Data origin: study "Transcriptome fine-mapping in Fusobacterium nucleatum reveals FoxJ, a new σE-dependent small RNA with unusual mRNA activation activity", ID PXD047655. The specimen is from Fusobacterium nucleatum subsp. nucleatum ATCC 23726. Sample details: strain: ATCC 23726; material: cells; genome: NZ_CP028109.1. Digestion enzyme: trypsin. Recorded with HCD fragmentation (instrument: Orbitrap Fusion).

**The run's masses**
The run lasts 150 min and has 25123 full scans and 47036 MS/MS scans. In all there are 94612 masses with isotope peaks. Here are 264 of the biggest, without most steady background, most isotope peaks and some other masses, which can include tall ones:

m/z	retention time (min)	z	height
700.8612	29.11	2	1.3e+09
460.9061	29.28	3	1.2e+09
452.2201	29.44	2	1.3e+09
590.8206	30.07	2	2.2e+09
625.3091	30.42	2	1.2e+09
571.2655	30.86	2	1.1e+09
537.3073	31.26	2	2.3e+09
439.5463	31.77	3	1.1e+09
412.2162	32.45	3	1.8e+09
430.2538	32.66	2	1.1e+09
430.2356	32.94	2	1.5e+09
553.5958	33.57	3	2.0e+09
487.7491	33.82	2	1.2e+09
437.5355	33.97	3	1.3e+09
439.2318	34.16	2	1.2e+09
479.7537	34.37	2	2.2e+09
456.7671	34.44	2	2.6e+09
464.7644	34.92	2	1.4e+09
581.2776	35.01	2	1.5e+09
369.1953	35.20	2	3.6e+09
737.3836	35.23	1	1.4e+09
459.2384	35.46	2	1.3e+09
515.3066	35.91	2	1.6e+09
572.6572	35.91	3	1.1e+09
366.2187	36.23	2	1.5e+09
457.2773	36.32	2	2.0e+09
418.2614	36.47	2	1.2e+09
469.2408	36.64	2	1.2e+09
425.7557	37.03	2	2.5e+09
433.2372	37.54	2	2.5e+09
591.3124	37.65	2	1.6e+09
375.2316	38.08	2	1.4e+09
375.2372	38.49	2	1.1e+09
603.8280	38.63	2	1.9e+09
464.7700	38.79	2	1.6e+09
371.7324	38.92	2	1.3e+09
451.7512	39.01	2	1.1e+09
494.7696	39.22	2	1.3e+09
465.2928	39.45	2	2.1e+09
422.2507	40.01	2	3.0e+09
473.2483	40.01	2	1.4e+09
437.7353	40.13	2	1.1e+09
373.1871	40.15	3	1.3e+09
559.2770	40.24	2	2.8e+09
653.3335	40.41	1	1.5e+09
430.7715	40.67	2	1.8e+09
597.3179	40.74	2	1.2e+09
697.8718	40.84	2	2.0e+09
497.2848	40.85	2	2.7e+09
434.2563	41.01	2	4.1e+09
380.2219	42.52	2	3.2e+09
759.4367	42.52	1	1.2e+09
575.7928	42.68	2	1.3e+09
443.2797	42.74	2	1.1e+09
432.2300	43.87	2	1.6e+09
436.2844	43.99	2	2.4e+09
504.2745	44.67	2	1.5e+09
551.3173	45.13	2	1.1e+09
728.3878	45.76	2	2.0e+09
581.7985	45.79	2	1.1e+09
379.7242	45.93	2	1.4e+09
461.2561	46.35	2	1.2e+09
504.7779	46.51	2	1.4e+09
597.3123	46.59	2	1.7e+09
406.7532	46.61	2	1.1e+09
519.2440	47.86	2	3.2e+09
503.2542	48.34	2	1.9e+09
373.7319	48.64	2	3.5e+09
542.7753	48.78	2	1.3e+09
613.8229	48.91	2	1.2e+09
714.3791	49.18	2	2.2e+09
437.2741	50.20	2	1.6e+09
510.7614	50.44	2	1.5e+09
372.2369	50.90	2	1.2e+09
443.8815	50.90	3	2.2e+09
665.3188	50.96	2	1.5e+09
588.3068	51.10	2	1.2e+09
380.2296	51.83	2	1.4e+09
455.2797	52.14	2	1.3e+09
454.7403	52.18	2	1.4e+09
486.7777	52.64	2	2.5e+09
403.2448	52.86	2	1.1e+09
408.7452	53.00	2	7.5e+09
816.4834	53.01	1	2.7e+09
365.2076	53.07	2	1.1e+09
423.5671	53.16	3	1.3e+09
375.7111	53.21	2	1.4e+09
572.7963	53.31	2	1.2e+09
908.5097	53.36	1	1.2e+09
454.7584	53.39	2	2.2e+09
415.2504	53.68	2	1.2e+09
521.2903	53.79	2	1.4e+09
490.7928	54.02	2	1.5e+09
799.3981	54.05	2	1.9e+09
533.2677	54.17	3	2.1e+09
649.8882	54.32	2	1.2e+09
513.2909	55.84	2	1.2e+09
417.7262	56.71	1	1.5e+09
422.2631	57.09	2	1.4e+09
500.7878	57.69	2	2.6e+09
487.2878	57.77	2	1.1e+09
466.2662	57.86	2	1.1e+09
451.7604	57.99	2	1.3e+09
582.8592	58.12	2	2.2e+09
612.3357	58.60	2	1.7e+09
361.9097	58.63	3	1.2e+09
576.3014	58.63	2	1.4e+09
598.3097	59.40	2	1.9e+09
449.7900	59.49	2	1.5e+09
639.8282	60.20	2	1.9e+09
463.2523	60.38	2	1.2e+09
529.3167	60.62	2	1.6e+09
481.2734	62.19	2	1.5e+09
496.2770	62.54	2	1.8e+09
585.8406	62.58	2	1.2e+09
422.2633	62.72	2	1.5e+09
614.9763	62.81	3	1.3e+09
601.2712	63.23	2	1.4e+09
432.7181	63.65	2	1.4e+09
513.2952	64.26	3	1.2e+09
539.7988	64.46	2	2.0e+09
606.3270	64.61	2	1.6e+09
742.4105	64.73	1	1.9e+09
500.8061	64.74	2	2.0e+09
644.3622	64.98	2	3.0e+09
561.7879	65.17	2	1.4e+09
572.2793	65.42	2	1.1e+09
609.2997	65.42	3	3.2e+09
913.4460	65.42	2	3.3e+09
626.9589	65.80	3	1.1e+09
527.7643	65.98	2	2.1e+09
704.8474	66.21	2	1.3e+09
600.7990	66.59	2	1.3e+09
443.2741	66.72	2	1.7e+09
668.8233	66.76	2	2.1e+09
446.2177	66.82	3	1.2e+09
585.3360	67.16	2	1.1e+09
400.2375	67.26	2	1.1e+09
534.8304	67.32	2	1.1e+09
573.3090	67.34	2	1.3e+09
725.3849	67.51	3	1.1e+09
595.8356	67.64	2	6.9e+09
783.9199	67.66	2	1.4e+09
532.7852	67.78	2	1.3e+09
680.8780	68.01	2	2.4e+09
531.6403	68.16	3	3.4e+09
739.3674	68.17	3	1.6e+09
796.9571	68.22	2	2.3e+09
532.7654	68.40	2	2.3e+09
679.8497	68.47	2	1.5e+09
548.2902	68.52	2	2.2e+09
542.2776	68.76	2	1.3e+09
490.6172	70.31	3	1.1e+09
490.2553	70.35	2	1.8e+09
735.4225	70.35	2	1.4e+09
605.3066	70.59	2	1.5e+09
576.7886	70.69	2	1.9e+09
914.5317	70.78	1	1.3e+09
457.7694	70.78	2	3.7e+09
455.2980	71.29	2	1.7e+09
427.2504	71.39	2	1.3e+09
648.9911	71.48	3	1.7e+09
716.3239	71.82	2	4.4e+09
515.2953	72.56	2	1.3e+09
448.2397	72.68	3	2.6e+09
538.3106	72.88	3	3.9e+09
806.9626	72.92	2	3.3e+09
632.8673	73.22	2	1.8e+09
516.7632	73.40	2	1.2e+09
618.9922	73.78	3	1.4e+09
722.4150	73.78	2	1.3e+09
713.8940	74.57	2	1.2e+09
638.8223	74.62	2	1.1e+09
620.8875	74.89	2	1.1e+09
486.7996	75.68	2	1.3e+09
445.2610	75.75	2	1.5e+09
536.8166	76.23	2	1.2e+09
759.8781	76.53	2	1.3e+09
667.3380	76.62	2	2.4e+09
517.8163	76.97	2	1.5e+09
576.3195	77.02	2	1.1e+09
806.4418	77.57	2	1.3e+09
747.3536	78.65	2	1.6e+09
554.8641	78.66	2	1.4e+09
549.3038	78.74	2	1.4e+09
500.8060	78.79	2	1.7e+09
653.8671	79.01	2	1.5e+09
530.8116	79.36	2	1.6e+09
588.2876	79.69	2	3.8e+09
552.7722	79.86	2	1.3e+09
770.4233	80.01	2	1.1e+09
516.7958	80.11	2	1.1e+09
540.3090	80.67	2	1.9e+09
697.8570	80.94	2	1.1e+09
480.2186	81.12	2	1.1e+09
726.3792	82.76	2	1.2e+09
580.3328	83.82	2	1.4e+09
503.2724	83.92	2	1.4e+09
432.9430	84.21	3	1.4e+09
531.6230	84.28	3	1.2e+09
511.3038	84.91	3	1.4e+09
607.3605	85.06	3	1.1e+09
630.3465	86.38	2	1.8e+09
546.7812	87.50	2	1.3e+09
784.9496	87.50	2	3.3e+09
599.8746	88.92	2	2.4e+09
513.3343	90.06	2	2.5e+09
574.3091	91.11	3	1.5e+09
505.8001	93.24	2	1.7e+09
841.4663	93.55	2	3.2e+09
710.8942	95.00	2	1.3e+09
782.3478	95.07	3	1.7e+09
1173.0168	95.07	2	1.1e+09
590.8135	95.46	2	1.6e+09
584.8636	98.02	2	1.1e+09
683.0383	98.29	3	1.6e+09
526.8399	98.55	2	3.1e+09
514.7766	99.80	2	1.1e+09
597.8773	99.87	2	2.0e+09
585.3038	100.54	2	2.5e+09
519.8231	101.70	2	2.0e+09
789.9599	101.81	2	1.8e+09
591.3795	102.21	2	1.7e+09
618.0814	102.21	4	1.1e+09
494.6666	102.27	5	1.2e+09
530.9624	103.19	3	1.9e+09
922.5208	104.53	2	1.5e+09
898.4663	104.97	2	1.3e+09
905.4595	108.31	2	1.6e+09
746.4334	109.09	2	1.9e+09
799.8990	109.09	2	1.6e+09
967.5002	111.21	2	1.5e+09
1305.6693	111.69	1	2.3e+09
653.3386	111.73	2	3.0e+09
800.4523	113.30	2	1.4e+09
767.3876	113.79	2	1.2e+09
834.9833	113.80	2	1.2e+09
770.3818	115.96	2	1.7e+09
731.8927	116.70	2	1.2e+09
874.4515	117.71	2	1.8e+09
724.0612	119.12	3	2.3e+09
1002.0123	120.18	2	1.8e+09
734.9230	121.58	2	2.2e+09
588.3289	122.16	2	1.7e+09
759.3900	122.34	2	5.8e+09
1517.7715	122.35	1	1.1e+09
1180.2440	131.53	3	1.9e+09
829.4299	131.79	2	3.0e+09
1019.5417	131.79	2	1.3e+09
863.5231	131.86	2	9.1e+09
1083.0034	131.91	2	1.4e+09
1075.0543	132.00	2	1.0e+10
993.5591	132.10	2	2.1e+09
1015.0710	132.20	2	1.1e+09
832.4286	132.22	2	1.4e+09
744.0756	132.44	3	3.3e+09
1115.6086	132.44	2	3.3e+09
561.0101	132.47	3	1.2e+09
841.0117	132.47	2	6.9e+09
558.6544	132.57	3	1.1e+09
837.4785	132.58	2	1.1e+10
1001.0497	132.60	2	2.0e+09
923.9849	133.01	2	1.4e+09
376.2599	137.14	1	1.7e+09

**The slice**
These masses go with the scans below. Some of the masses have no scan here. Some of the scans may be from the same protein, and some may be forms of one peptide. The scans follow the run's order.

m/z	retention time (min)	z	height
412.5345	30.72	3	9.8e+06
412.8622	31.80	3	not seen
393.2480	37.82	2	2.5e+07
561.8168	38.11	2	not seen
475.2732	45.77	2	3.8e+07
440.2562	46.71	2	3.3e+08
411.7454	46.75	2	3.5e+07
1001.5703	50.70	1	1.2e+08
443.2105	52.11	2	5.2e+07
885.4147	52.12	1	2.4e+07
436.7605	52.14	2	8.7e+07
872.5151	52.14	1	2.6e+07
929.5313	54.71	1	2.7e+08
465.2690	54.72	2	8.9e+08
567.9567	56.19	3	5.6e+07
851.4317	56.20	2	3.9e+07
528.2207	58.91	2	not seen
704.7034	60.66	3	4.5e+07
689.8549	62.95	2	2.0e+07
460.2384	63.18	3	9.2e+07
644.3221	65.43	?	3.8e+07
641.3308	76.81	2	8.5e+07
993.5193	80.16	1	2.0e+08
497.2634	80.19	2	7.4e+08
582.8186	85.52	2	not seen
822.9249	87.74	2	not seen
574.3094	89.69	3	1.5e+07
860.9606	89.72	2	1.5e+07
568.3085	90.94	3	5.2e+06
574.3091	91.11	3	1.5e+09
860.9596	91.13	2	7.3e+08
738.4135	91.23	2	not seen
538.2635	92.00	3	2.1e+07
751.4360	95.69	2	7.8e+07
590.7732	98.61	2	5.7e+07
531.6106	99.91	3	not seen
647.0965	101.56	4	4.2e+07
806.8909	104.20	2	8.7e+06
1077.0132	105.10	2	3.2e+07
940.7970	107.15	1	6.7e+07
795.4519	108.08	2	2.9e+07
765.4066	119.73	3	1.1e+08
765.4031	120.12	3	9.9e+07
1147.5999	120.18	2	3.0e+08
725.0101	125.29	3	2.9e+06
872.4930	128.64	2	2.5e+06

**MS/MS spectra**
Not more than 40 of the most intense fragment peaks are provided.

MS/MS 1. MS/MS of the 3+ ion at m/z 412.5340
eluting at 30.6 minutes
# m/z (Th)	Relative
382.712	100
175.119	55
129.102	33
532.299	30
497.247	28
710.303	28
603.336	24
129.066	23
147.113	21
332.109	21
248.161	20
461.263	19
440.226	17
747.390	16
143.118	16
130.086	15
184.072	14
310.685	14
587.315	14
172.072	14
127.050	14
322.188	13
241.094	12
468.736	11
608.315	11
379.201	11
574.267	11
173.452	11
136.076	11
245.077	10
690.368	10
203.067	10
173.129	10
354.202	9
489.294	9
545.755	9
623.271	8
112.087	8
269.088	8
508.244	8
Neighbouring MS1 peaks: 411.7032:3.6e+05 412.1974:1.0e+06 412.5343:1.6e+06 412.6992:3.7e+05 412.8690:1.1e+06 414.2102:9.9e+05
Assigned peaks:
mz,ion
112.087,imm. R-NH3
129.066,b2
172.072,GN internal
175.119,y1
310.685,y5^2
354.202,y6^2
382.712,y7^2
440.226,y8^2
461.263,y3-NH3
468.736,y9^2
497.247,y10^2
532.299,y4-NH3
545.755,y11-NH3^2
574.267,y12-NH3^2
603.336,y5-NH3
690.368,y6-NH3
747.390,y7-NH3
Peptide call: AGNGGDGSAAFRR
Probability correct: 99%
Runners-up: n/a
Source protein: GTPase Obg (obg, Q8RHS8)

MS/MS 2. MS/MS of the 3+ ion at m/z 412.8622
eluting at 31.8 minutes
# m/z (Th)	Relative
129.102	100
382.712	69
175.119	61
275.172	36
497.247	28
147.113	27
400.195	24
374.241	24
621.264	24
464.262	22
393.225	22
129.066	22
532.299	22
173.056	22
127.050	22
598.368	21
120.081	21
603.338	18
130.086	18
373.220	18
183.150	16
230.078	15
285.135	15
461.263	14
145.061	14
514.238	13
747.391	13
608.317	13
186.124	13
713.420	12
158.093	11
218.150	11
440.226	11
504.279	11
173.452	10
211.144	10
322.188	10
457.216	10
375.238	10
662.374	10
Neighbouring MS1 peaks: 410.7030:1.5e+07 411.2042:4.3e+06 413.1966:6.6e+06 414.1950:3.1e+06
Compared with scan 1, this peptide measures about 0.98 Da heavier. Shared peaks include that scan's b2, y1, y7^2, y8^2 and y10^2.
Assigned peaks:
mz,ion
120.081,imm. F
129.066,b2
158.093,y1-NH3
175.119,y1
230.078,GN[+0.9840]G internal
382.712,y7^2
440.226,y8^2
461.263,y3-NH3
497.247,y10^2
532.299,y4-NH3
603.338,y5-NH3
747.391,y7-NH3
Peptide call: AGN[+0.9840]GGDGSAAFRR
Probability correct: 98%
Runners-up: n/a
Source protein: GTPase Obg (obg, Q8RHS8)

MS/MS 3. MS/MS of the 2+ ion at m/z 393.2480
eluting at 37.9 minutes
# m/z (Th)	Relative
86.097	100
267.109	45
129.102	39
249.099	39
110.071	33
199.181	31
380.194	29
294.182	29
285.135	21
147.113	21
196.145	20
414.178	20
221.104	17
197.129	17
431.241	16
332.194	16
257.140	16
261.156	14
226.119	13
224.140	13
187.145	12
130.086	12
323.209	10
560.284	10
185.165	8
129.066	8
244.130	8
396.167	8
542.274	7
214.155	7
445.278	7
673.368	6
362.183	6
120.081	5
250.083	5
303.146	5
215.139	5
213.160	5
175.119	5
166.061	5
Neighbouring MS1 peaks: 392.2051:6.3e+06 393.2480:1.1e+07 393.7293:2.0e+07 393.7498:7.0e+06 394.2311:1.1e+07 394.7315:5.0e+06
Assigned peaks:
mz,ion
86.097,imm. L/I
129.102,y1-H2O
130.086,y1-NH3
147.113,y1
214.155,a2
224.140,b2-H2O
244.130,y2-NH3
261.156,y2
323.209,b3-H2O
332.194,y3
445.278,y4
Peptide call: QIVIANK
Probability correct: 99%
Runners-up: n/a
Source protein: GTPase Obg (obg, Q8RHS8)

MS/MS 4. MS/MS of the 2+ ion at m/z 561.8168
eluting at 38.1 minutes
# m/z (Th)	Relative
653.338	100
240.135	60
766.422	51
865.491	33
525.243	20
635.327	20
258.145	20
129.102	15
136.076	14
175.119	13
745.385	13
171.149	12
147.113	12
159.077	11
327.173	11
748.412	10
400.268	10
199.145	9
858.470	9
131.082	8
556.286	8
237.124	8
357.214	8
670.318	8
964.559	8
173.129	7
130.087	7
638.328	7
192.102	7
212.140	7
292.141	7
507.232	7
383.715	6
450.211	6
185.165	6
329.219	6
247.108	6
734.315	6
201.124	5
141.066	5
Assigned peaks:
mz,ion
129.102,y1-H2O
130.087,y1-NH3
131.082,a2
141.066,b2-H2O
147.113,y1
159.077,b2
171.149,VV-CO internal
173.129,TV-CO internal
199.145,VV internal
201.124,TV internal
240.135,b3-H2O
258.145,b3
292.141,PH[+57.0215] internal
327.173,y6^2
329.219,a4
357.214,b4
383.715,y7^2
450.211,PH[+57.0215]GT internal
507.232,PH[+57.0215]GTG internal
556.286,y5
635.327,y6-H2O
653.338,y6
748.412,y7-H2O
766.422,y7
865.491,y8
964.559,y9
Peptide call: GTVVLPH[+57.0215]GTGK
Probability correct: 70%
Runners-up: none of these (prob. 30%)
Source protein: Large ribosomal subunit protein uL1 (rplA, Q8RHI3), if the peptide is right

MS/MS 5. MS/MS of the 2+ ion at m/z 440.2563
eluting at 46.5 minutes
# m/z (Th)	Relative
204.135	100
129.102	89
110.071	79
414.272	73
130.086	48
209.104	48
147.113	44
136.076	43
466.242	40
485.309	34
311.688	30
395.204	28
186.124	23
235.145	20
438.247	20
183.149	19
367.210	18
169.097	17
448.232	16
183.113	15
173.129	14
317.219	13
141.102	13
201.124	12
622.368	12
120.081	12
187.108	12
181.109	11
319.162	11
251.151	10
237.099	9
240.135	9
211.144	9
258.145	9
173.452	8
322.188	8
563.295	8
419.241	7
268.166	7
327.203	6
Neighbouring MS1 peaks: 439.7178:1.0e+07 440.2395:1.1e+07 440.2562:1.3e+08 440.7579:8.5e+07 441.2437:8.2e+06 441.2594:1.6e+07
Assigned peaks:
mz,ion
110.071,imm. H
129.102,y1-H2O
130.086,y1-NH3
141.102,AP-CO internal
147.113,y1
169.097,AP internal
173.129,SI-CO internal
181.109,HA-CO internal
183.113,SI-H2O internal
183.149,PI-CO internal
186.124,y2-H2O
187.108,y2-NH3
201.124,SI internal
204.135,y2
209.104,HA internal
211.144,PI internal
240.135,b3-H2O
251.151,IH internal
258.145,b3
268.166,PIG internal
311.688,y6^2
317.219,y3
322.188,IHA internal
367.210,a4
395.204,b4
414.272,y4
419.241,IHAP internal
438.247,a5
448.232,b5-H2O
466.242,b5
485.309,y5
563.295,b6
622.368,y6
Peptide call: GSIHAPIGK
Probability correct: 99%
Runners-up: n/a
Source protein: Large ribosomal subunit protein uL1 (rplA, Q8RHI3)

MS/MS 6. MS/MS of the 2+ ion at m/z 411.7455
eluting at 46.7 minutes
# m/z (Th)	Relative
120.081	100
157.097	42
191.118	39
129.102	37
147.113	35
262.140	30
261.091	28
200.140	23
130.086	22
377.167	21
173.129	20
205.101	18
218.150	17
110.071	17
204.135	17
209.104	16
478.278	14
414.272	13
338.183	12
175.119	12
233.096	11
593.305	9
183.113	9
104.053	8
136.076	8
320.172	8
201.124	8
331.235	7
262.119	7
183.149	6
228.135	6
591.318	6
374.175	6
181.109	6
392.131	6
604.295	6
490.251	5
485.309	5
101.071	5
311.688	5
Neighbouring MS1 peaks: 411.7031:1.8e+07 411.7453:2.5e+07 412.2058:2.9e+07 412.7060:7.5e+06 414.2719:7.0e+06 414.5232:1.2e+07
Against scan 5, this peptide measures about 57.02 Da lighter. Shared peaks include scan 5's y1, y2, y4, y5 and y6^2. Moved by the same mass: scan 5's b3 to 201.124 (b2 here), b4 to 338.183 (b3 here).
Assigned peaks:
mz,ion
110.071,imm. H
129.102,y1-H2O
130.086,y1-NH3
147.113,y1
173.129,a2
183.113,b2-H2O
201.124,b2
204.135,y2
311.688,y6^2
320.172,b3-H2O
338.183,b3
414.272,y4
485.309,y5
Peptide call: SIHAPIGK
Probability correct: 99%
Runners-up: n/a
Source protein: Large ribosomal subunit protein uL1 (rplA, Q8RHI3)

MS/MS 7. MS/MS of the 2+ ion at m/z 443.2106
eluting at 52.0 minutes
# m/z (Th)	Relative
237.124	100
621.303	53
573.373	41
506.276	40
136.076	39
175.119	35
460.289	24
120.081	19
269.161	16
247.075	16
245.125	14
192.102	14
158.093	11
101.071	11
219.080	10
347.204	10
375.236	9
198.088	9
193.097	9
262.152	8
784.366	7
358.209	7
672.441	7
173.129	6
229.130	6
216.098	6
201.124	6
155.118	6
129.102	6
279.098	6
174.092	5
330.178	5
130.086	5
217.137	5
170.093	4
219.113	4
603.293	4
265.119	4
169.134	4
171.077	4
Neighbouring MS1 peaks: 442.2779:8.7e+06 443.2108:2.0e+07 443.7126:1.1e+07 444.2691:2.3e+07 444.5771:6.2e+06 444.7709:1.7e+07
Assigned peaks:
mz,ion
136.076,imm. Y
158.093,y1-NH3
173.129,LS-CO internal
175.119,y1
201.124,LS internal
219.080,DM-CO internal
237.124,a2
245.125,y2-NH3
247.075,DM internal
262.152,y2
265.119,b2
279.098,YD internal
358.209,y3-NH3
375.236,y3
506.276,y4
603.293,y5-H2O
621.303,y5
784.366,y6
Peptide call: TYDMLSR
Probability correct: 99%
Runners-up: n/a
Source protein: GTPase Obg (obg, Q8RHS8)

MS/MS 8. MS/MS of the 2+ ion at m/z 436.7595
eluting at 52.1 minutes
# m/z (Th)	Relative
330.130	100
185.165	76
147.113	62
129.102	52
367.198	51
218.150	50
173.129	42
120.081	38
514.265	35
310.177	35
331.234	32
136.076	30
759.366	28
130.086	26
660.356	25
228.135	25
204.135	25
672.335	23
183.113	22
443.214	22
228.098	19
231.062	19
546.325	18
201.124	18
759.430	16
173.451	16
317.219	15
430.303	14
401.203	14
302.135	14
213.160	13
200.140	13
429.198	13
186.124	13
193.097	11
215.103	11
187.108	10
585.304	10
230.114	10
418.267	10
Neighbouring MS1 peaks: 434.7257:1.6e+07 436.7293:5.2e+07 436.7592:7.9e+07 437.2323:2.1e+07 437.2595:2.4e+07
Assigned peaks:
mz,ion
129.102,y1-H2O
130.086,y1-NH3
147.113,y1
185.165,a2
200.140,y2-H2O
201.124,y2-NH3
213.160,b2
218.150,y2
310.177,b3-H2O
330.130,VDD internal
331.234,y3
429.198,VDDV internal
430.303,y4
443.214,b4
660.356,y6
759.430,y7
Peptide call: IVDDVLAK
Probability correct: 99%
Runners-up: n/a
Source protein: GTPase Obg (obg, Q8RHS8)
Likely co-fragmented peptide: LSSAFGYK/2 at m/z 436.73, with y3 367.198, y4 514.265, y5 585.304, y6 672.335, y7 759.366

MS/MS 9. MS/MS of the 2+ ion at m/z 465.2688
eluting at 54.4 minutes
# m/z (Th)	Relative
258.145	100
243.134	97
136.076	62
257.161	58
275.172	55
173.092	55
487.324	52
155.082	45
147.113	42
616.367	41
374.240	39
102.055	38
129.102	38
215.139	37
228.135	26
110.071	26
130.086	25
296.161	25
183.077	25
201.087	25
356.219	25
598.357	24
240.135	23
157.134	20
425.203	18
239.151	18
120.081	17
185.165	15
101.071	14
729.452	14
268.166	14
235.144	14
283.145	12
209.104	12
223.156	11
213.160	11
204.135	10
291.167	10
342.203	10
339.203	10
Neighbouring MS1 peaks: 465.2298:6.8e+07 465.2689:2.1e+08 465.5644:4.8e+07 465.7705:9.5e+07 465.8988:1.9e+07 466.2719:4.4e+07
Assigned peaks:
mz,ion
101.071,imm. Q
102.055,a1
129.102,y1-H2O
130.086,y1-NH3
147.113,y1
173.092,a2
183.077,b2-H2O
185.165,LV-CO internal
201.087,b2
213.160,LV internal
215.139,LE-CO internal
228.135,VQ internal
243.134,LE internal
257.161,y2-H2O
258.145,y2-NH3
275.172,y2
296.161,b3-H2O
342.203,ELV internal
356.219,LEL internal
374.240,y3
425.203,b4-H2O
487.324,y4
598.357,y5-H2O
616.367,y5
729.452,y6
Peptide call: EALELVQK
Probability correct: 99%
Runners-up: n/a
Source protein: Large ribosomal subunit protein uL1 (rplA, Q8RHI3)

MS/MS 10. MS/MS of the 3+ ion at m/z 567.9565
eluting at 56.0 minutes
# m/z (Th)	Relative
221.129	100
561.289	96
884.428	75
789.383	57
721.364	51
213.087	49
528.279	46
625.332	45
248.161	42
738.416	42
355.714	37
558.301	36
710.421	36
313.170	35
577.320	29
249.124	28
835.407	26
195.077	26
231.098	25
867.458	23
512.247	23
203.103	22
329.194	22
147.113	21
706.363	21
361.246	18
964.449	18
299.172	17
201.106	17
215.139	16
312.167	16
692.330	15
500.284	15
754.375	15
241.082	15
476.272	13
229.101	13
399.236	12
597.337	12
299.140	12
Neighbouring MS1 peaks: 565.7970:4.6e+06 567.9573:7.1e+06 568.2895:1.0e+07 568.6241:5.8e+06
Assigned peaks:
mz,ion
147.113,y1
215.139,a2
248.161,y2
313.170,b5^2
361.246,y3
399.236,b3
476.272,y4
500.284,a4
512.247,EREP internal
528.279,b4
577.320,y5
597.337,a5
625.332,b5
706.363,y6
710.421,a6
721.364,y12-H2O^2
738.416,b6
835.407,y7
867.458,b7
964.449,y8
Peptide call: IEREPLEEETDITK
Probability correct: 99%
Runners-up: n/a
Source protein: GTPase Obg (obg, Q8RHS8)

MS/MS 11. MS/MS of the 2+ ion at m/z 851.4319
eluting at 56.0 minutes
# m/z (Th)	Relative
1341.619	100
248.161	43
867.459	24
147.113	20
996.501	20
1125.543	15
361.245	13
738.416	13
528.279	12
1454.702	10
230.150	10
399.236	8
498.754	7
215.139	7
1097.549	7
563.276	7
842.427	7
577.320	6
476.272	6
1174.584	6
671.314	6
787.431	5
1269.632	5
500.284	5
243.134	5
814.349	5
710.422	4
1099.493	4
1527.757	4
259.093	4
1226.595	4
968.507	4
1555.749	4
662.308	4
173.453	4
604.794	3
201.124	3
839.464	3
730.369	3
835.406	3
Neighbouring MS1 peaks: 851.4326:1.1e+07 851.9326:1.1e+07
Same neutral mass as scan 10, in a different charge state and at about the same time. Shared peaks include that scan's b6, b7, y1, y2, y3, y4, y5 and y7.
Assigned peaks:
mz,ion
147.113,y1
215.139,a2
230.150,y2-H2O
243.134,b2
248.161,y2
259.093,EE internal
361.245,y3
399.236,b3
476.272,y4
498.754,b8^2
500.284,a4
528.279,b4
563.276,b9^2
577.320,y5
604.794,b10-H2O^2
662.308,b11-H2O^2
671.314,b11^2
710.422,a6
730.369,y12^2
738.416,b6
835.406,y7
839.464,a7
842.427,parent-H2O^2
867.459,b7
968.507,a8
996.501,b8
1097.549,a9
1125.543,b9
1174.584,y10
1226.595,b10
1341.619,b11
1454.702,b12
1527.757,a13
1555.749,b13
Peptide call: IEREPLEEETDITK
Probability correct: 99%
Runners-up: n/a
Source protein: GTPase Obg (obg, Q8RHS8)

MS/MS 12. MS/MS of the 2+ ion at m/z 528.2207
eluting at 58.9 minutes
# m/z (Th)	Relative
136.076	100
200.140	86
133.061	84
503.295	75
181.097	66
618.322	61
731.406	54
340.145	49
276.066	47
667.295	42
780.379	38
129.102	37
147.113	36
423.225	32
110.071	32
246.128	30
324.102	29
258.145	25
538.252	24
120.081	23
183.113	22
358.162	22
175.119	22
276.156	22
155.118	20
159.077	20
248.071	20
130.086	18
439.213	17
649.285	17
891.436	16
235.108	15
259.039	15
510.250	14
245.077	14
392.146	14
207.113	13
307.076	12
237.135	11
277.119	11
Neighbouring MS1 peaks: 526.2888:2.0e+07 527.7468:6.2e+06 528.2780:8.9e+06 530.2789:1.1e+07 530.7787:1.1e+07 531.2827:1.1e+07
Assigned peaks:
mz,ion
120.081,imm. F
129.102,y1-H2O
130.086,y1-NH3
147.113,y1
248.071,a2
258.145,y2-H2O
276.066,b2
276.156,y2
358.162,IED internal
392.146,EDF internal
423.225,y3
538.252,y4
649.285,y5-H2O
667.295,y5
780.379,y6
Peptide call: DC[+57.0215]IEDFEK
Probability correct: 99%
Runners-up: n/a
Source protein: GTPase Obg (obg, Q8RHS8)

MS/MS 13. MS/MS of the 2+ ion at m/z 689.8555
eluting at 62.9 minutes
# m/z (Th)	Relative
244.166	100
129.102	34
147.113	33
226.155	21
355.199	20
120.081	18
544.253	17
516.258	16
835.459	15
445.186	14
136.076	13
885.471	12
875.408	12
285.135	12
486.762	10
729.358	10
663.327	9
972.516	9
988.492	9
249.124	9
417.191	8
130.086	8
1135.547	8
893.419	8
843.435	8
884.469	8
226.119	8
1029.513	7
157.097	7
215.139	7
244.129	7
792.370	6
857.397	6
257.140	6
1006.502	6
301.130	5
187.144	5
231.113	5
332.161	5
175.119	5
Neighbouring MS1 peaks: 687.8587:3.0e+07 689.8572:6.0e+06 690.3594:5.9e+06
Assigned peaks:
mz,ion
120.081,imm. F
129.102,a2
130.086,y1-NH3
136.076,imm. Y
147.113,y1
157.097,b2
187.144,TL-CO internal
215.139,TL internal
226.119,b3-H2O
226.155,y2-H2O
231.113,FT-H2O internal
244.129,b3
244.166,y2
249.124,FT internal
257.140,HF-CO internal
285.135,HF internal
301.130,YH internal
355.199,y3-H2O
445.186,GSYH internal
486.762,y8^2
516.258,a5
544.253,b5
792.370,b7
835.459,y7
875.408,b8-H2O
893.419,b8
972.516,y8
988.492,b9-H2O
1006.502,b9
1135.547,b10
Peptide call: VGSYHFTTLEPK
Probability correct: 99%
Runners-up: n/a
Source protein: GTPase Obg (obg, Q8RHS8)

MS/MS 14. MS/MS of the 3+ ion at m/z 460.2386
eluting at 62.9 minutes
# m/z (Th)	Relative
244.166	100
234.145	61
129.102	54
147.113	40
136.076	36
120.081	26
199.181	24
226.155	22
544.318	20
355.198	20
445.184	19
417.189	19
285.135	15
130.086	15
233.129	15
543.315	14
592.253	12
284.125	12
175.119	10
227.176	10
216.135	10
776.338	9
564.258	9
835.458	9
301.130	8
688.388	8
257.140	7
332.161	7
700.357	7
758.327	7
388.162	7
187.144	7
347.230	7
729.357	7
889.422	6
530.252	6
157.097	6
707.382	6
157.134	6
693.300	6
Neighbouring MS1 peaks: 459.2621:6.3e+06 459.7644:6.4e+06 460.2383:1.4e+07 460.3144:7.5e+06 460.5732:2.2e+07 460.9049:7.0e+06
Same neutral mass as scan 13, in a different charge state and at about the same time. Shared peaks include scan 13's b2, y1, y2 and y7.
Assigned peaks:
mz,ion
120.081,imm. F
129.102,a2
130.086,y1-NH3
136.076,imm. Y
147.113,y1
157.097,b2
216.135,a3
226.155,y2-H2O
244.166,y2
257.140,HF-CO internal
285.135,HF internal
301.130,YH internal
355.198,y3-H2O
388.162,SYH internal
445.184,GSYH internal
688.388,y6
835.458,y7
Peptide call: VGSYHFTTLEPK
Probability correct: 90%
Runners-up: n/a
Source protein: GTPase Obg (obg, Q8RHS8)

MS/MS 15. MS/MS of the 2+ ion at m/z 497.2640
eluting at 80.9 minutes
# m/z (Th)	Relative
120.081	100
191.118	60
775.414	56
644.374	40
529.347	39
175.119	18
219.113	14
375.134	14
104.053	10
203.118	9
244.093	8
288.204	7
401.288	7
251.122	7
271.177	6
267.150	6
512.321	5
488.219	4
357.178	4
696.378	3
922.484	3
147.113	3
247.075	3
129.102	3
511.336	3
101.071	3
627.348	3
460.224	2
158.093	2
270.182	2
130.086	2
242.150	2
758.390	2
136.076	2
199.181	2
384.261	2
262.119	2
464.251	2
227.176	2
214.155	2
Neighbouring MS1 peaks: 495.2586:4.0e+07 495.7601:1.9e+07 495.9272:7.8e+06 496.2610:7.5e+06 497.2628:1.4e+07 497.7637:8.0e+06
Assigned peaks:
mz,ion
101.071,imm. Q
104.053,imm. M
120.081,imm. F
158.093,y1-NH3
175.119,y1
191.118,a2
199.181,II-CO internal
214.155,QI-CO internal
219.113,b2
227.176,II internal
242.150,QI internal
244.093,DQ internal
247.075,MD internal
271.177,y2-NH3
288.204,y2
357.178,DQI internal
375.134,MDQ internal
384.261,y3-NH3
401.288,y3
488.219,MDQI internal
511.336,y4-H2O
512.321,y4-NH3
529.347,y4
627.348,y5-NH3
644.374,y5
758.390,y6-NH3
775.414,y6
922.484,y7
Peptide call: AFMDQIIR
Probability correct: 99%
Runners-up: n/a
Source protein: Large ribosomal subunit protein uL1 (rplA, Q8RHI3)

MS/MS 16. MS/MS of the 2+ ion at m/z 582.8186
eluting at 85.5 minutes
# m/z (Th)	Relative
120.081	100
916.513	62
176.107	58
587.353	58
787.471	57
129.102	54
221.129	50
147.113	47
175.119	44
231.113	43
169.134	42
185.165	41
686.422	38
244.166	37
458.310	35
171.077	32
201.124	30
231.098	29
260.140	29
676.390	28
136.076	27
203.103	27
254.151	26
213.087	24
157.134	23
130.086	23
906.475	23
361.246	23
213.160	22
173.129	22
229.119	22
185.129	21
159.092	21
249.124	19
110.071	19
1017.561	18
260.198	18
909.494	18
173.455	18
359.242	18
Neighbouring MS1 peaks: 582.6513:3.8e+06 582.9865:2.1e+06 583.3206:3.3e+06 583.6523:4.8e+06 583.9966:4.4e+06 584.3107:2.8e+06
Assigned peaks:
mz,ion
120.081,imm. F
157.134,AL-CO internal
173.129,TV-CO internal
175.119,y1
185.129,AL internal
201.124,TV internal
203.103,TE-CO internal
213.087,TE-H2O internal
221.129,a2
229.119,VE internal
231.098,TE internal
231.113,b2-H2O
249.124,b2
359.242,y3
458.310,y4
587.353,y5
686.422,y6
787.471,y7
916.513,y8
1017.561,y9
Peptide call: FTETVEVALR
Probability correct: 99%
Runners-up: n/a
Source protein: Large ribosomal subunit protein uL1 (rplA, Q8RHI3)

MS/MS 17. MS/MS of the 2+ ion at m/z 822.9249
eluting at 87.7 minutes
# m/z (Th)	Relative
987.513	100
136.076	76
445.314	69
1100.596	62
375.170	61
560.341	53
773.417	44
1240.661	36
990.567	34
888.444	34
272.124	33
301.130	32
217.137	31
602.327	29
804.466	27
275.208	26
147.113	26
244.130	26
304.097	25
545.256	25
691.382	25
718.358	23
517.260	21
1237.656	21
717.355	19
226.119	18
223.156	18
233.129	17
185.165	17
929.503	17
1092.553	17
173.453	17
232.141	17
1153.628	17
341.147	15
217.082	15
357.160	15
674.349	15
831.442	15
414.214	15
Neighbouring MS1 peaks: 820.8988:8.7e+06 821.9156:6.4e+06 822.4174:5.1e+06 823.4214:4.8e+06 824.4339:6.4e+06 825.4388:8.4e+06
Assigned peaks:
mz,ion
136.076,imm. Y
217.137,a2
232.141,y2
414.214,IYH internal
517.260,a4
545.256,b4
674.349,y6
773.417,y7
888.444,y8
987.513,y9
1100.596,y10
1237.656,y11
Peptide call: MIYHIVDVAEIEGR
Probability correct: 99%
Runners-up: n/a
Source protein: GTPase Obg (obg, Q8RHS8)

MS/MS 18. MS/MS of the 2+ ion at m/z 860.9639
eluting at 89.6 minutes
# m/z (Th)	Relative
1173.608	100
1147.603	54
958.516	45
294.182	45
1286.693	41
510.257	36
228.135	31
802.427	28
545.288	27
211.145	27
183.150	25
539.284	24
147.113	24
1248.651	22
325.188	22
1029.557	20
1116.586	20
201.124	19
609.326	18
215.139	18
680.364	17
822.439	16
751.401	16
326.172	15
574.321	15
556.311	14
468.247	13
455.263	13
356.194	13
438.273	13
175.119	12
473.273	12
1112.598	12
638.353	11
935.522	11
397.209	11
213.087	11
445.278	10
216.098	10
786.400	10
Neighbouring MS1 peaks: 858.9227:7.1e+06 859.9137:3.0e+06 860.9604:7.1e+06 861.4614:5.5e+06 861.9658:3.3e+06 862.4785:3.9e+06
Assigned peaks:
mz,ion
147.113,y1
294.182,y2
326.172,PDI internal
356.194,b4-H2O
397.209,PDIA internal
445.278,a5
455.263,b5-H2O
468.247,PDIAA internal
473.273,b5
510.257,y4
539.284,PDIAAA internal
556.311,b6-H2O
574.321,b6
609.326,y5
680.364,y6
751.401,y7
786.400,b8
822.439,y8
935.522,y9
1112.598,b12
1147.603,y11
1248.651,y12
Peptide call: KSGTVTPDIAAAVSEFK
Probability correct: 99%
Runners-up: n/a
Source protein: Large ribosomal subunit protein uL1 (rplA, Q8RHI3)

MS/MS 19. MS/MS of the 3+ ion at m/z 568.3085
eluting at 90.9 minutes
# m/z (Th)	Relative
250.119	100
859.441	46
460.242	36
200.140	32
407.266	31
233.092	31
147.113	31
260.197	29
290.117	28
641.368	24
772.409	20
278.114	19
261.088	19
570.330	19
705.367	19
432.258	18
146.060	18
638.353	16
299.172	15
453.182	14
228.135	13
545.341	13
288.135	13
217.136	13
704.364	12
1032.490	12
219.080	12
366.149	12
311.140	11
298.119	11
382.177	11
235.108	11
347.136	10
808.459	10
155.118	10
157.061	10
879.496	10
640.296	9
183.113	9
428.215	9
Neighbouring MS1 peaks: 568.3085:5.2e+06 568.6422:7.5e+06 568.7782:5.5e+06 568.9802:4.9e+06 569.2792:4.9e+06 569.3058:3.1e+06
Assigned peaks:
mz,ion
147.113,y1
428.215,b5
638.353,y5
640.296,b7
808.459,y7
879.496,y8
Peptide call: SGTVT[-18.0106]PDIAAAVSEFKK
Probability correct: 10%
Runners-up: SGT[-18.0106]VTPDIAAAVSEFKK (prob. 10%); SGTVTPD[-18.0106]IAAAVSEFKK (prob. 10%); S[-18.0106]GTVTPDIAAAVSEFKK (prob. 10%); none of these (prob. 60%)
Too few site-determining ions to place the modification firmly.
Source protein: Large ribosomal subunit protein uL1 (rplA, Q8RHI3), if the peptide is right

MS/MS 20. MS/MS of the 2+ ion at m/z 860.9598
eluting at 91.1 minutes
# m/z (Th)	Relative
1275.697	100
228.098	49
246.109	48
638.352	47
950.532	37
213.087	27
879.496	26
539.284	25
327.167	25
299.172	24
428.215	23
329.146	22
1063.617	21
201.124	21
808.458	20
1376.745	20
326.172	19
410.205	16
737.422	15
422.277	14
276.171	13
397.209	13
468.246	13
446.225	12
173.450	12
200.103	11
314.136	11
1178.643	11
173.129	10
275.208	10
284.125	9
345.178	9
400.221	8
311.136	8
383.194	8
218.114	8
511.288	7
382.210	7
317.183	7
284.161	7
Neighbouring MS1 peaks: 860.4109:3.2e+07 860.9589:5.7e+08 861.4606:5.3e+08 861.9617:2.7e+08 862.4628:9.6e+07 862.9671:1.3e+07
Assigned peaks:
mz,ion
173.129,TV-CO internal
201.124,TV internal
213.087,PD internal
218.114,a3
228.098,b3-H2O
246.109,b3
275.208,y2
276.171,FK internal
314.136,TPD internal
317.183,a4
326.172,PDI internal
327.167,b4-H2O
345.178,b4
397.209,PDIA internal
422.277,y3
428.215,b5-H2O
446.225,b5
468.246,PDIAA internal
539.284,PDIAAA internal
638.352,y5
737.422,y6
808.458,y7
879.496,y8
950.532,y9
1063.617,y10
1178.643,y11
1275.697,y12
1376.745,y13
Peptide call: SGTVTPDIAAAVSEFKK
Probability correct: 99%
Runners-up: n/a
Source protein: Large ribosomal subunit protein uL1 (rplA, Q8RHI3)

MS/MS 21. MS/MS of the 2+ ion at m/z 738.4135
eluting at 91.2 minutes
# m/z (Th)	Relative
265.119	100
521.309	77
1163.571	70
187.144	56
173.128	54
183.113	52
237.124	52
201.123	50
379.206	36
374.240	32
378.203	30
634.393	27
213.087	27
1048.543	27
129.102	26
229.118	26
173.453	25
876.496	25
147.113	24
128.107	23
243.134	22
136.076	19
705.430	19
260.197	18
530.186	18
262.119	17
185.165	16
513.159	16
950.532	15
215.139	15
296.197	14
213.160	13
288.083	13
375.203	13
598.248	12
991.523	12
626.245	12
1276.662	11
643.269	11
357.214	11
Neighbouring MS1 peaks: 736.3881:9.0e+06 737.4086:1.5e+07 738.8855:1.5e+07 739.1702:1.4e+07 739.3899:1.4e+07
Assigned peaks:
mz,ion
129.102,y1-H2O
147.113,y1
173.128,a2
183.113,b2-H2O
201.123,b2
950.532,y9
Peptide call: VTPDIAAAVSEFKK
Probability correct: 45%
Runners-up: none of these (prob. 55%)
Source protein: Large ribosomal subunit protein uL1 (rplA, Q8RHI3), if the peptide is right

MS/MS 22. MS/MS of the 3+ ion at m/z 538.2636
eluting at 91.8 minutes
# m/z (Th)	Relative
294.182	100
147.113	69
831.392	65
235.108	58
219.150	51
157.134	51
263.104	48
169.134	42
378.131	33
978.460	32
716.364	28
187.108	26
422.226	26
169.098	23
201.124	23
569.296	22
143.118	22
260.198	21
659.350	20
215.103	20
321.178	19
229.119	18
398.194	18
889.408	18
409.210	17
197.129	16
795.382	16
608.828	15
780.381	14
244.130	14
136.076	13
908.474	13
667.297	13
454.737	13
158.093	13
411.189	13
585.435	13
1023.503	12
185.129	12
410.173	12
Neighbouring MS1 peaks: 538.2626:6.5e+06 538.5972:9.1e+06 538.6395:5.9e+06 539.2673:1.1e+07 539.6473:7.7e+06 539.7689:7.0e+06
Assigned peaks:
mz,ion
147.113,y1
187.108,a2
215.103,b2
294.182,y2
378.131,DFD internal
409.210,y3
454.737,y7^2
667.297,y5
780.381,y6
908.474,y7
1023.503,y8
Peptide call: VDFDLDKIEEN[+0.9840]FK
Probability correct: 99%
Runners-up: n/a
Source protein: Large ribosomal subunit protein uL1 (rplA, Q8RHI3)

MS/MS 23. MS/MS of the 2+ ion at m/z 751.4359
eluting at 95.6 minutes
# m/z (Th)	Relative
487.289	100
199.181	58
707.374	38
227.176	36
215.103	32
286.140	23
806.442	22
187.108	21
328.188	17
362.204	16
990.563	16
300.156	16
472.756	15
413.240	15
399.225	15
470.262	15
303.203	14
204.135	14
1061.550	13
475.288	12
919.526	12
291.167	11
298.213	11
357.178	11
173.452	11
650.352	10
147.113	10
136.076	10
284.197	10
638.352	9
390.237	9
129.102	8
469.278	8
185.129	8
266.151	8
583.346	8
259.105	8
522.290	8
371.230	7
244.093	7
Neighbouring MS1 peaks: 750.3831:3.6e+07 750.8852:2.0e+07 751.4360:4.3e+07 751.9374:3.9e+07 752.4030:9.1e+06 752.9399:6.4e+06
Assigned peaks:
mz,ion
129.102,y1-H2O
136.076,imm. Y
147.113,y1
185.129,LA internal
187.108,y2-NH3
199.181,a2
204.135,y2
215.103,DV internal
227.176,b2
284.197,VAL internal
286.140,ADV internal
298.213,b3
300.156,LAD internal
303.203,y3
357.178,ADVA internal
390.237,y4
399.225,LADV internal
413.240,b4
469.278,y5-H2O
470.262,y5-NH3
487.289,y5
583.346,b6
638.352,y13^2
650.352,y6
707.374,y7
806.442,y8
919.526,y9
990.563,y10
Peptide call: LLADVALVGYPSVGK
Probability correct: 99%
Runners-up: n/a
Source protein: GTPase Obg (obg, Q8RHS8)
Likely co-fragmented peptide: SGNEFNVLYLAGSK/2 at m/z 749.88, with b3 259.105, y3 291.167, y4 362.204, y5 475.288

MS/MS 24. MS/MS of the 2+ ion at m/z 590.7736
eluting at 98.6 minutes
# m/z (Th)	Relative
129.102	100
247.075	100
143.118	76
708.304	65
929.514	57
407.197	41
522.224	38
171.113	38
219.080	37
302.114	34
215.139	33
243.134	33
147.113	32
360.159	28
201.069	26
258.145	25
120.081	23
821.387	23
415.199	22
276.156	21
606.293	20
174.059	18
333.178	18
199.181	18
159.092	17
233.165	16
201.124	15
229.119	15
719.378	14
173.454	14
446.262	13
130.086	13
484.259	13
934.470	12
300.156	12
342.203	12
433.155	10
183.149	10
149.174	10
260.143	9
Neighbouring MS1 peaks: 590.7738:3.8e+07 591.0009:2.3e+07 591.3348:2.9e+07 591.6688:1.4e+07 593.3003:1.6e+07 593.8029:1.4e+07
Assigned peaks:
mz,ion
129.102,y1-H2O
130.086,y1-NH3
147.113,y1
159.092,imm. W
201.124,DL-CO internal
219.080,a2
229.119,DL internal
247.075,b2
258.145,y2-H2O
276.156,y2
302.114,WD internal
342.203,DLI internal
360.159,b3
407.197,y3
415.199,IWD internal
433.155,WDM internal
522.224,y4
708.304,y5
821.387,y6
934.470,y7
Peptide call: MDLIWDMEK
Probability correct: 99%
Runners-up: n/a
Source protein: GTPase Obg (obg, Q8RHS8)
Likely co-fragmented peptide: AVLEIGMKPILC[+57.0215]IGEK/3 at m/z 591.00, with b2 171.113, y3 333.178, y4 446.262, y5 606.293, y6 719.378, y8 929.514

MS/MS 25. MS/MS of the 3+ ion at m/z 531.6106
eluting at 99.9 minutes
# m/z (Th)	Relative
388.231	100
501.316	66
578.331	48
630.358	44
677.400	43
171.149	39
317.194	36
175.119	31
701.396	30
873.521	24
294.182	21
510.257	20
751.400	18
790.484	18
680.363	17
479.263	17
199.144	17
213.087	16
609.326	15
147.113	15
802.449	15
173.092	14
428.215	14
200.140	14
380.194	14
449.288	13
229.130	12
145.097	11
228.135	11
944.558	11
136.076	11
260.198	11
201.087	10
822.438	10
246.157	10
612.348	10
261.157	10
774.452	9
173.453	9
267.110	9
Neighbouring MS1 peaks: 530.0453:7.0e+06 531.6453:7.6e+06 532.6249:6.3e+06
Compared with scan 20, this peptide measures about 128.10 Da lighter. Moved by the same mass: scan 20's y2 to 147.113 (y1 here), y3 to 294.182 (y2 here), y5 to 510.257 (y4 here), y6 to 609.326 (y5 here), y7 to 680.363 (y6 here).
Assigned peaks:
mz,ion
147.113,y1
294.182,y2
428.215,b5-H2O
510.257,y4
609.326,y5
680.363,y6
751.400,y7
822.438,y8
Peptide call: SGTVTPDIAAAVSEFK
Probability correct: 90%
Runners-up: n/a
Source protein: Large ribosomal subunit protein uL1 (rplA, Q8RHI3)

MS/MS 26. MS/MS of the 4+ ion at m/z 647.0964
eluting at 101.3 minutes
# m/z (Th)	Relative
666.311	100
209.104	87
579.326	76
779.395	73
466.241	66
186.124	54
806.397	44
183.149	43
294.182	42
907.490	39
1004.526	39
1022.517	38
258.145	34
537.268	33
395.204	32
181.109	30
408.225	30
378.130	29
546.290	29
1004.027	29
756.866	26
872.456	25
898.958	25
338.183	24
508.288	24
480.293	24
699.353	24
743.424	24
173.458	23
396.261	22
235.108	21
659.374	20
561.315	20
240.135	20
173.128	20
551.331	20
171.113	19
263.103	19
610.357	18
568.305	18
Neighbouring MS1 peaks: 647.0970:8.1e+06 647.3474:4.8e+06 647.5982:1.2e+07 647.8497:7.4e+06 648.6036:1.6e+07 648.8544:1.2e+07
Assigned peaks:
mz,ion
171.113,b2
181.109,HA-CO internal
186.124,GK internal
209.104,HA internal
235.108,DF-CO internal
240.135,b3-H2O
258.145,b3
263.103,DF internal
294.182,y2
338.183,SIH internal
378.130,DFD internal
395.204,GSIH internal
396.261,PIGK internal
408.225,y3
480.293,a5
508.288,b5
537.268,y4
551.331,a6
561.315,b6-H2O
568.305,y9^2
579.326,b6
610.357,PIGKVD internal
659.374,b13-H2O^2
666.311,y5
699.353,y11^2
756.866,y12^2
779.395,y6
806.397,y13^2
898.958,y15^2
907.490,y7
1004.027,y17^2
1004.526,y17^2 M+1
1022.517,y8
Peptide call: LGSIHAPIGKVDFDLDKIEENFK
Probability correct: 99%
Runners-up: n/a
Source protein: Large ribosomal subunit protein uL1 (rplA, Q8RHI3)

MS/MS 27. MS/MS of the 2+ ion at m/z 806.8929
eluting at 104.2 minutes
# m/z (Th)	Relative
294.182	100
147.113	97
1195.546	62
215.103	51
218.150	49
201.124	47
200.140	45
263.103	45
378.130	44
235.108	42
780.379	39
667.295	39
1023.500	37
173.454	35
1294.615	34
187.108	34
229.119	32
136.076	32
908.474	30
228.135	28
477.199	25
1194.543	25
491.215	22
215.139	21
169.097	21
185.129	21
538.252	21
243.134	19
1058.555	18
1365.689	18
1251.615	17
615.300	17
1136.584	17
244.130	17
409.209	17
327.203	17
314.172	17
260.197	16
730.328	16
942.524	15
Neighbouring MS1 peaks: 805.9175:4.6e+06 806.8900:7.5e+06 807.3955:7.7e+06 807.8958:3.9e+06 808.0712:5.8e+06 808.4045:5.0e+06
Same neutral mass as scan 22, at another charge, but 12 min later. Recurring here: scan 22's b2, y1, y2, y3, y5, y6, y7 and y8.
Assigned peaks:
mz,ion
147.113,y1
187.108,a2
201.124,DL-CO internal
215.103,b2
215.139,IE-CO internal
229.119,DL internal
235.108,DF-CO internal
243.134,IE internal
244.130,DK internal
263.103,DF internal
294.182,y2
378.130,DFD internal
409.209,y3
477.199,b4
491.215,DFDL internal
538.252,y4
667.295,y5
780.379,y6
908.474,y7
1023.500,y8
1136.584,y9
1251.615,y10
Peptide call: VDFDLDKIEEN[+0.9840]FK
Probability correct: 99%
Runners-up: n/a
Source protein: Large ribosomal subunit protein uL1 (rplA, Q8RHI3)

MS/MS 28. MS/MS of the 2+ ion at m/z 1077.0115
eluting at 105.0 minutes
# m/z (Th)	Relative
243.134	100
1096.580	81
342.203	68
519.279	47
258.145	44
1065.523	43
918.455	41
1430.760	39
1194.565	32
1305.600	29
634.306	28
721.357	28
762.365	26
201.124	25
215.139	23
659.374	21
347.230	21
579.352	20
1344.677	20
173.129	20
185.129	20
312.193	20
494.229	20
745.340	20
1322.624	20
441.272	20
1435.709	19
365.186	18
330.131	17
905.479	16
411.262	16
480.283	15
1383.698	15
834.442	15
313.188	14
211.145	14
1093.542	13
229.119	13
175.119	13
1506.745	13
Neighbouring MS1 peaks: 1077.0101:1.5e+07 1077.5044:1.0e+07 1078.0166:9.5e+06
Assigned peaks:
mz,ion
173.129,a2
201.124,b2
258.145,b3
313.188,ALQ internal
330.131,EEA internal
347.230,y3
519.279,y5
634.306,y6
745.340,y7-NH3
762.365,y7
918.455,y9
1065.523,y10
1194.565,y11
1305.600,y12-NH3
1322.624,y12
1435.709,y13
1506.745,y14
Peptide call: SLGMEEALQEFGVQDGDTVK
Probability correct: 99%
Runners-up: n/a
Source protein: GTPase Obg (obg, Q8RHS8)
Likely co-fragmented peptide: IEVVIC[+57.0215]NNDGMALGAVESMK/2 at m/z 1075.52, with b2 243.134, b3 342.203, y3 365.186, b4 441.272, y4 494.229, y7 721.357, y8 834.442, y9 905.479, y11 1093.542

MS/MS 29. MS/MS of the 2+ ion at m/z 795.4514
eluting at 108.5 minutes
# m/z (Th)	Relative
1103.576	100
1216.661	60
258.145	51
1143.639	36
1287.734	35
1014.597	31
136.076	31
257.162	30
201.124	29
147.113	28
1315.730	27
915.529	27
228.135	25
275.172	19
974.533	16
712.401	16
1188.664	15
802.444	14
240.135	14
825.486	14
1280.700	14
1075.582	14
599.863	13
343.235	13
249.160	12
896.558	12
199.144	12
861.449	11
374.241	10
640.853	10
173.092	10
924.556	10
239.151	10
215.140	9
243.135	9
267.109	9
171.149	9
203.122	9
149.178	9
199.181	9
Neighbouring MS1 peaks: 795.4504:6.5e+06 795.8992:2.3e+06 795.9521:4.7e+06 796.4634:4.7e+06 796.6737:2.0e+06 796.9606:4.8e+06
Relative to scan 9, this peptide measures about 660.37 Da heavier. Recurring here: scan 9's y1, y2 and y3. Shifted by that mass: scan 9's b2 to 861.449 (b7 here).
Assigned peaks:
mz,ion
136.076,imm. Y
147.113,y1
215.140,LE-CO internal
228.135,VQ internal
243.135,LE internal
249.160,a2
257.162,y2-H2O
258.145,y2-NH3
275.172,y2
374.241,y3
599.863,y10^2
861.449,b7
974.533,b8
1075.582,a9
1103.576,b9
1188.664,a10
1216.661,b10
1287.734,a11
1315.730,b11
Peptide call: LYDIREALELVQK
Probability correct: 99%
Runners-up: n/a
Source protein: Large ribosomal subunit protein uL1 (rplA, Q8RHI3)

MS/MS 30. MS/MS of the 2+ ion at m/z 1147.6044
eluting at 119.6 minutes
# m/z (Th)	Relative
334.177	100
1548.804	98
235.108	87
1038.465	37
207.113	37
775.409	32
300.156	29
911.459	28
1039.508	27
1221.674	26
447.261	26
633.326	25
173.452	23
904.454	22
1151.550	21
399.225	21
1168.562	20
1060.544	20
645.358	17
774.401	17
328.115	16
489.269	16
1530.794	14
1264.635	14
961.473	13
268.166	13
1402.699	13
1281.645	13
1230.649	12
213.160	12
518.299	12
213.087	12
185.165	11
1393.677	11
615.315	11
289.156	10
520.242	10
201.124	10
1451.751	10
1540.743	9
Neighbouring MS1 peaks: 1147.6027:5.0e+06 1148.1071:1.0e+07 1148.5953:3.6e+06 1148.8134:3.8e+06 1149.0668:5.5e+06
Assigned peaks:
mz,ion
185.165,VI-CO internal
207.113,a2
213.160,VI internal
235.108,b2
268.166,IPG internal
300.156,IAD internal
334.177,b3
399.225,VIAD internal
447.261,b4
489.269,y5
518.299,b5
615.315,b6-H2O
633.326,b6
645.358,y7
774.401,y8
911.459,y9
1168.562,y12
1281.645,y13
1451.751,y15
1530.794,y16-H2O
1548.804,y16
Peptide call: SFVIADIPGLIEGAHEGVGLGDK
Probability correct: 99%
Runners-up: n/a
Source protein: GTPase Obg (obg, Q8RHS8)

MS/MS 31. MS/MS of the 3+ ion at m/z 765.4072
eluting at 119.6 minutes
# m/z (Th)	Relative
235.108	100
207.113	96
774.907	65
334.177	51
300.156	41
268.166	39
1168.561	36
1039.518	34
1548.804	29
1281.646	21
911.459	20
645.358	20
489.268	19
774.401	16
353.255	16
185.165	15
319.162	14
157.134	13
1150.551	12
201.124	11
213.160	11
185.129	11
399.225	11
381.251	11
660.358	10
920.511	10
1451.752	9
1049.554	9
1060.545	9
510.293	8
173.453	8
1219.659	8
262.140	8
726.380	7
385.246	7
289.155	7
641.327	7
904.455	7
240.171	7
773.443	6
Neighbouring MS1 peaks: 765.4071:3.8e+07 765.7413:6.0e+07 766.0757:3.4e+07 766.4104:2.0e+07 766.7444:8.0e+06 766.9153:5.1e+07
The same neutral mass as scan 30, at another charge and at about the same time. The peaks in common include that scan's y5, y7, y8, y9, y12, y13, y15 and y16.
Assigned peaks:
mz,ion
157.134,IA-CO internal
185.129,IA internal
185.165,VI-CO internal
207.113,a2
213.160,VI internal
235.108,b2
262.140,y2
268.166,IPG internal
300.156,IAD internal
319.162,y3
334.177,b3
381.251,IPGL internal
399.225,VIAD internal
489.268,y5
510.293,PGLIE internal
641.327,y13^2
645.358,y7
726.380,y15^2
774.401,y8
774.907,y16^2
911.459,y9
1039.518,y11
1150.551,y12-H2O
1168.561,y12
1281.646,y13
1451.752,y15
1548.804,y16
Peptide call: SFVIADIPGLIEGAHEGVGLGDK
Probability correct: 99%
Runners-up: n/a
Source protein: GTPase Obg (obg, Q8RHS8)

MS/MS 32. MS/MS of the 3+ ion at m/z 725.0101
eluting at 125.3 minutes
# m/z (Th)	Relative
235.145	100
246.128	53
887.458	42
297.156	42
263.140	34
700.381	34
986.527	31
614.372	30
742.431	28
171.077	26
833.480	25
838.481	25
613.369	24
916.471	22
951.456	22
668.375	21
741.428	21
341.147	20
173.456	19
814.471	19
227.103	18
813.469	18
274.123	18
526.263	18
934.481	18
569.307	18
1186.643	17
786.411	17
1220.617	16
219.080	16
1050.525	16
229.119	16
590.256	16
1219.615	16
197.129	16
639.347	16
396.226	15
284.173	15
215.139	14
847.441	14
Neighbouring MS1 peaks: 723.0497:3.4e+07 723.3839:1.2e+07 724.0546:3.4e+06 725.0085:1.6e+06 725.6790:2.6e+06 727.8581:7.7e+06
Assigned peaks:
mz,ion
227.103,y3^2
235.145,a2
263.140,b2
590.256,y4
786.411,y6-CH4SO
887.458,y7-CH4SO
951.456,y7
986.527,y8-CH4SO
1050.525,y8
1186.643,y10-CH4SO
Peptide call: YVIGMDDESLVTFLHM[+15.9949]MR
Probability correct: 45%
Runners-up: YVIGMDDESLVTFLHMM[+15.9949]R (prob. 45%)
Too few site-determining ions to place the modification firmly.
Source protein: GTPase Obg (obg, Q8RHS8)

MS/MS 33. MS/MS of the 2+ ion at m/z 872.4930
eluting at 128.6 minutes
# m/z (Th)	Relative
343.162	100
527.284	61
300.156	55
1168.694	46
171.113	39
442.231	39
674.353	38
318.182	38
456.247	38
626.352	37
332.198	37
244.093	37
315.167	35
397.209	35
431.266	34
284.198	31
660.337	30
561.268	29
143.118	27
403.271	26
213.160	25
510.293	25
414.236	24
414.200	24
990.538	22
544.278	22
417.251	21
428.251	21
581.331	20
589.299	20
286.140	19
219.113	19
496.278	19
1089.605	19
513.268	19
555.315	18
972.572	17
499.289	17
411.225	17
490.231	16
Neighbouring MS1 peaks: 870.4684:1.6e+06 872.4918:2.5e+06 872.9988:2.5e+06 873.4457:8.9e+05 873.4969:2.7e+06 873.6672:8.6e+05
Assigned peaks:
mz,ion
143.118,a2
171.113,b2
300.156,b3
428.251,y4-H2O
972.572,y9
1168.694,y11
Peptide call: GIEIYPVSVLLNEGLK
Probability correct: 90%
Runners-up: n/a
Source protein: GTPase Obg (obg, Q8RHS8)

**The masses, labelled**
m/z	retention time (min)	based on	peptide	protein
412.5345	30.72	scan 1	AGNGGDGSAAFRR	obg
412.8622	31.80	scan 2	AGN[+0.9840]GGDGSAAFRR	obg
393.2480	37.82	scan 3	QIVIANK	obg
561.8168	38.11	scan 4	GTVVLPH[+57.0215]GTGK (uncertain)	rplA, if the peptide is right
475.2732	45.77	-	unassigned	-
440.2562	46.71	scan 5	GSIHAPIGK	rplA
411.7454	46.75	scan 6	SIHAPIGK	rplA
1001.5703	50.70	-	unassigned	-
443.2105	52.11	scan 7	TYDMLSR	obg
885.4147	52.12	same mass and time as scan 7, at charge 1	TYDMLSR	obg
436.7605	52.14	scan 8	IVDDVLAK	obg
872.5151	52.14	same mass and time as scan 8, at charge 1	IVDDVLAK	obg
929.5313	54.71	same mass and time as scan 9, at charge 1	EALELVQK	rplA
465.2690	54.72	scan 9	EALELVQK	rplA
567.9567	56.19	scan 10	IEREPLEEETDITK	obg
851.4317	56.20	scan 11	IEREPLEEETDITK	obg
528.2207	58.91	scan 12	DC[+57.0215]IEDFEK	obg
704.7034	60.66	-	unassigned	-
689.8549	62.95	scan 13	VGSYHFTTLEPK	obg
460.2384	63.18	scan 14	VGSYHFTTLEPK	obg
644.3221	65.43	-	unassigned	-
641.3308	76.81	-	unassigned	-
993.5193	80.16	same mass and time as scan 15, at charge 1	AFMDQIIR	rplA
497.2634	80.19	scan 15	AFMDQIIR	rplA
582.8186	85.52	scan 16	FTETVEVALR	rplA
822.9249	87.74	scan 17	MIYHIVDVAEIEGR	obg
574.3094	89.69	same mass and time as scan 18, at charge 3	KSGTVTPDIAAAVSEFK	rplA
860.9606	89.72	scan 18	KSGTVTPDIAAAVSEFK	rplA
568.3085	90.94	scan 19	SGTVT[-18.0106]PDIAAAVSEFKK (only a guess)	rplA, if the peptide is right
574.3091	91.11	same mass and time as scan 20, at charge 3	SGTVTPDIAAAVSEFKK	rplA
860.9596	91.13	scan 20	SGTVTPDIAAAVSEFKK	rplA
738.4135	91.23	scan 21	VTPDIAAAVSEFKK (only a guess)	rplA, if the peptide is right
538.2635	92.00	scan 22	VDFDLDKIEEN[+0.9840]FK	rplA
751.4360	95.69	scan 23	LLADVALVGYPSVGK	obg
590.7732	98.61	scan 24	MDLIWDMEK	obg
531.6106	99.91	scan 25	SGTVTPDIAAAVSEFK	rplA
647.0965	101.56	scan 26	LGSIHAPIGKVDFDLDKIEENFK	rplA
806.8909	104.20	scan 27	VDFDLDKIEEN[+0.9840]FK	rplA
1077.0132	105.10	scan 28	SLGMEEALQEFGVQDGDTVK	obg
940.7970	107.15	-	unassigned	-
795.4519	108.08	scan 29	LYDIREALELVQK	rplA
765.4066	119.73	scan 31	SFVIADIPGLIEGAHEGVGLGDK	obg
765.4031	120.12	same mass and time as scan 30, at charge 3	SFVIADIPGLIEGAHEGVGLGDK	obg
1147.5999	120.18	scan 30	SFVIADIPGLIEGAHEGVGLGDK	obg
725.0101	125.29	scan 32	YVIGMDDESLVTFLHM[+15.9949]MR (site uncertain)	obg
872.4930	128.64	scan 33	GIEIYPVSVLLNEGLK	obg

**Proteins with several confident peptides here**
- Scans 1, 2, 3, 7, 8, 10, 11, 12, 13, 14, 17, 23, 24, 28, 30, 31, 32 and 33: 14 peptides of GTPase Obg (obg, Q8RHS8). These scans cover residues 12-24, 157-171, 185-196, 207-229, 239-260, 277-292, 304-319, 325-345 and 373-418 of its 428 residues.
- Scans 5, 6, 9, 15, 16, 18, 20, 22, 25, 26, 27 and 29: 11 peptides of Large ribosomal subunit protein uL1 (rplA, Q8RHI3). These scans cover residues 21-33, 39-48, 142-159 and 169-199 of its 235 residues. Scans 4, 19 and 21 may belong here too.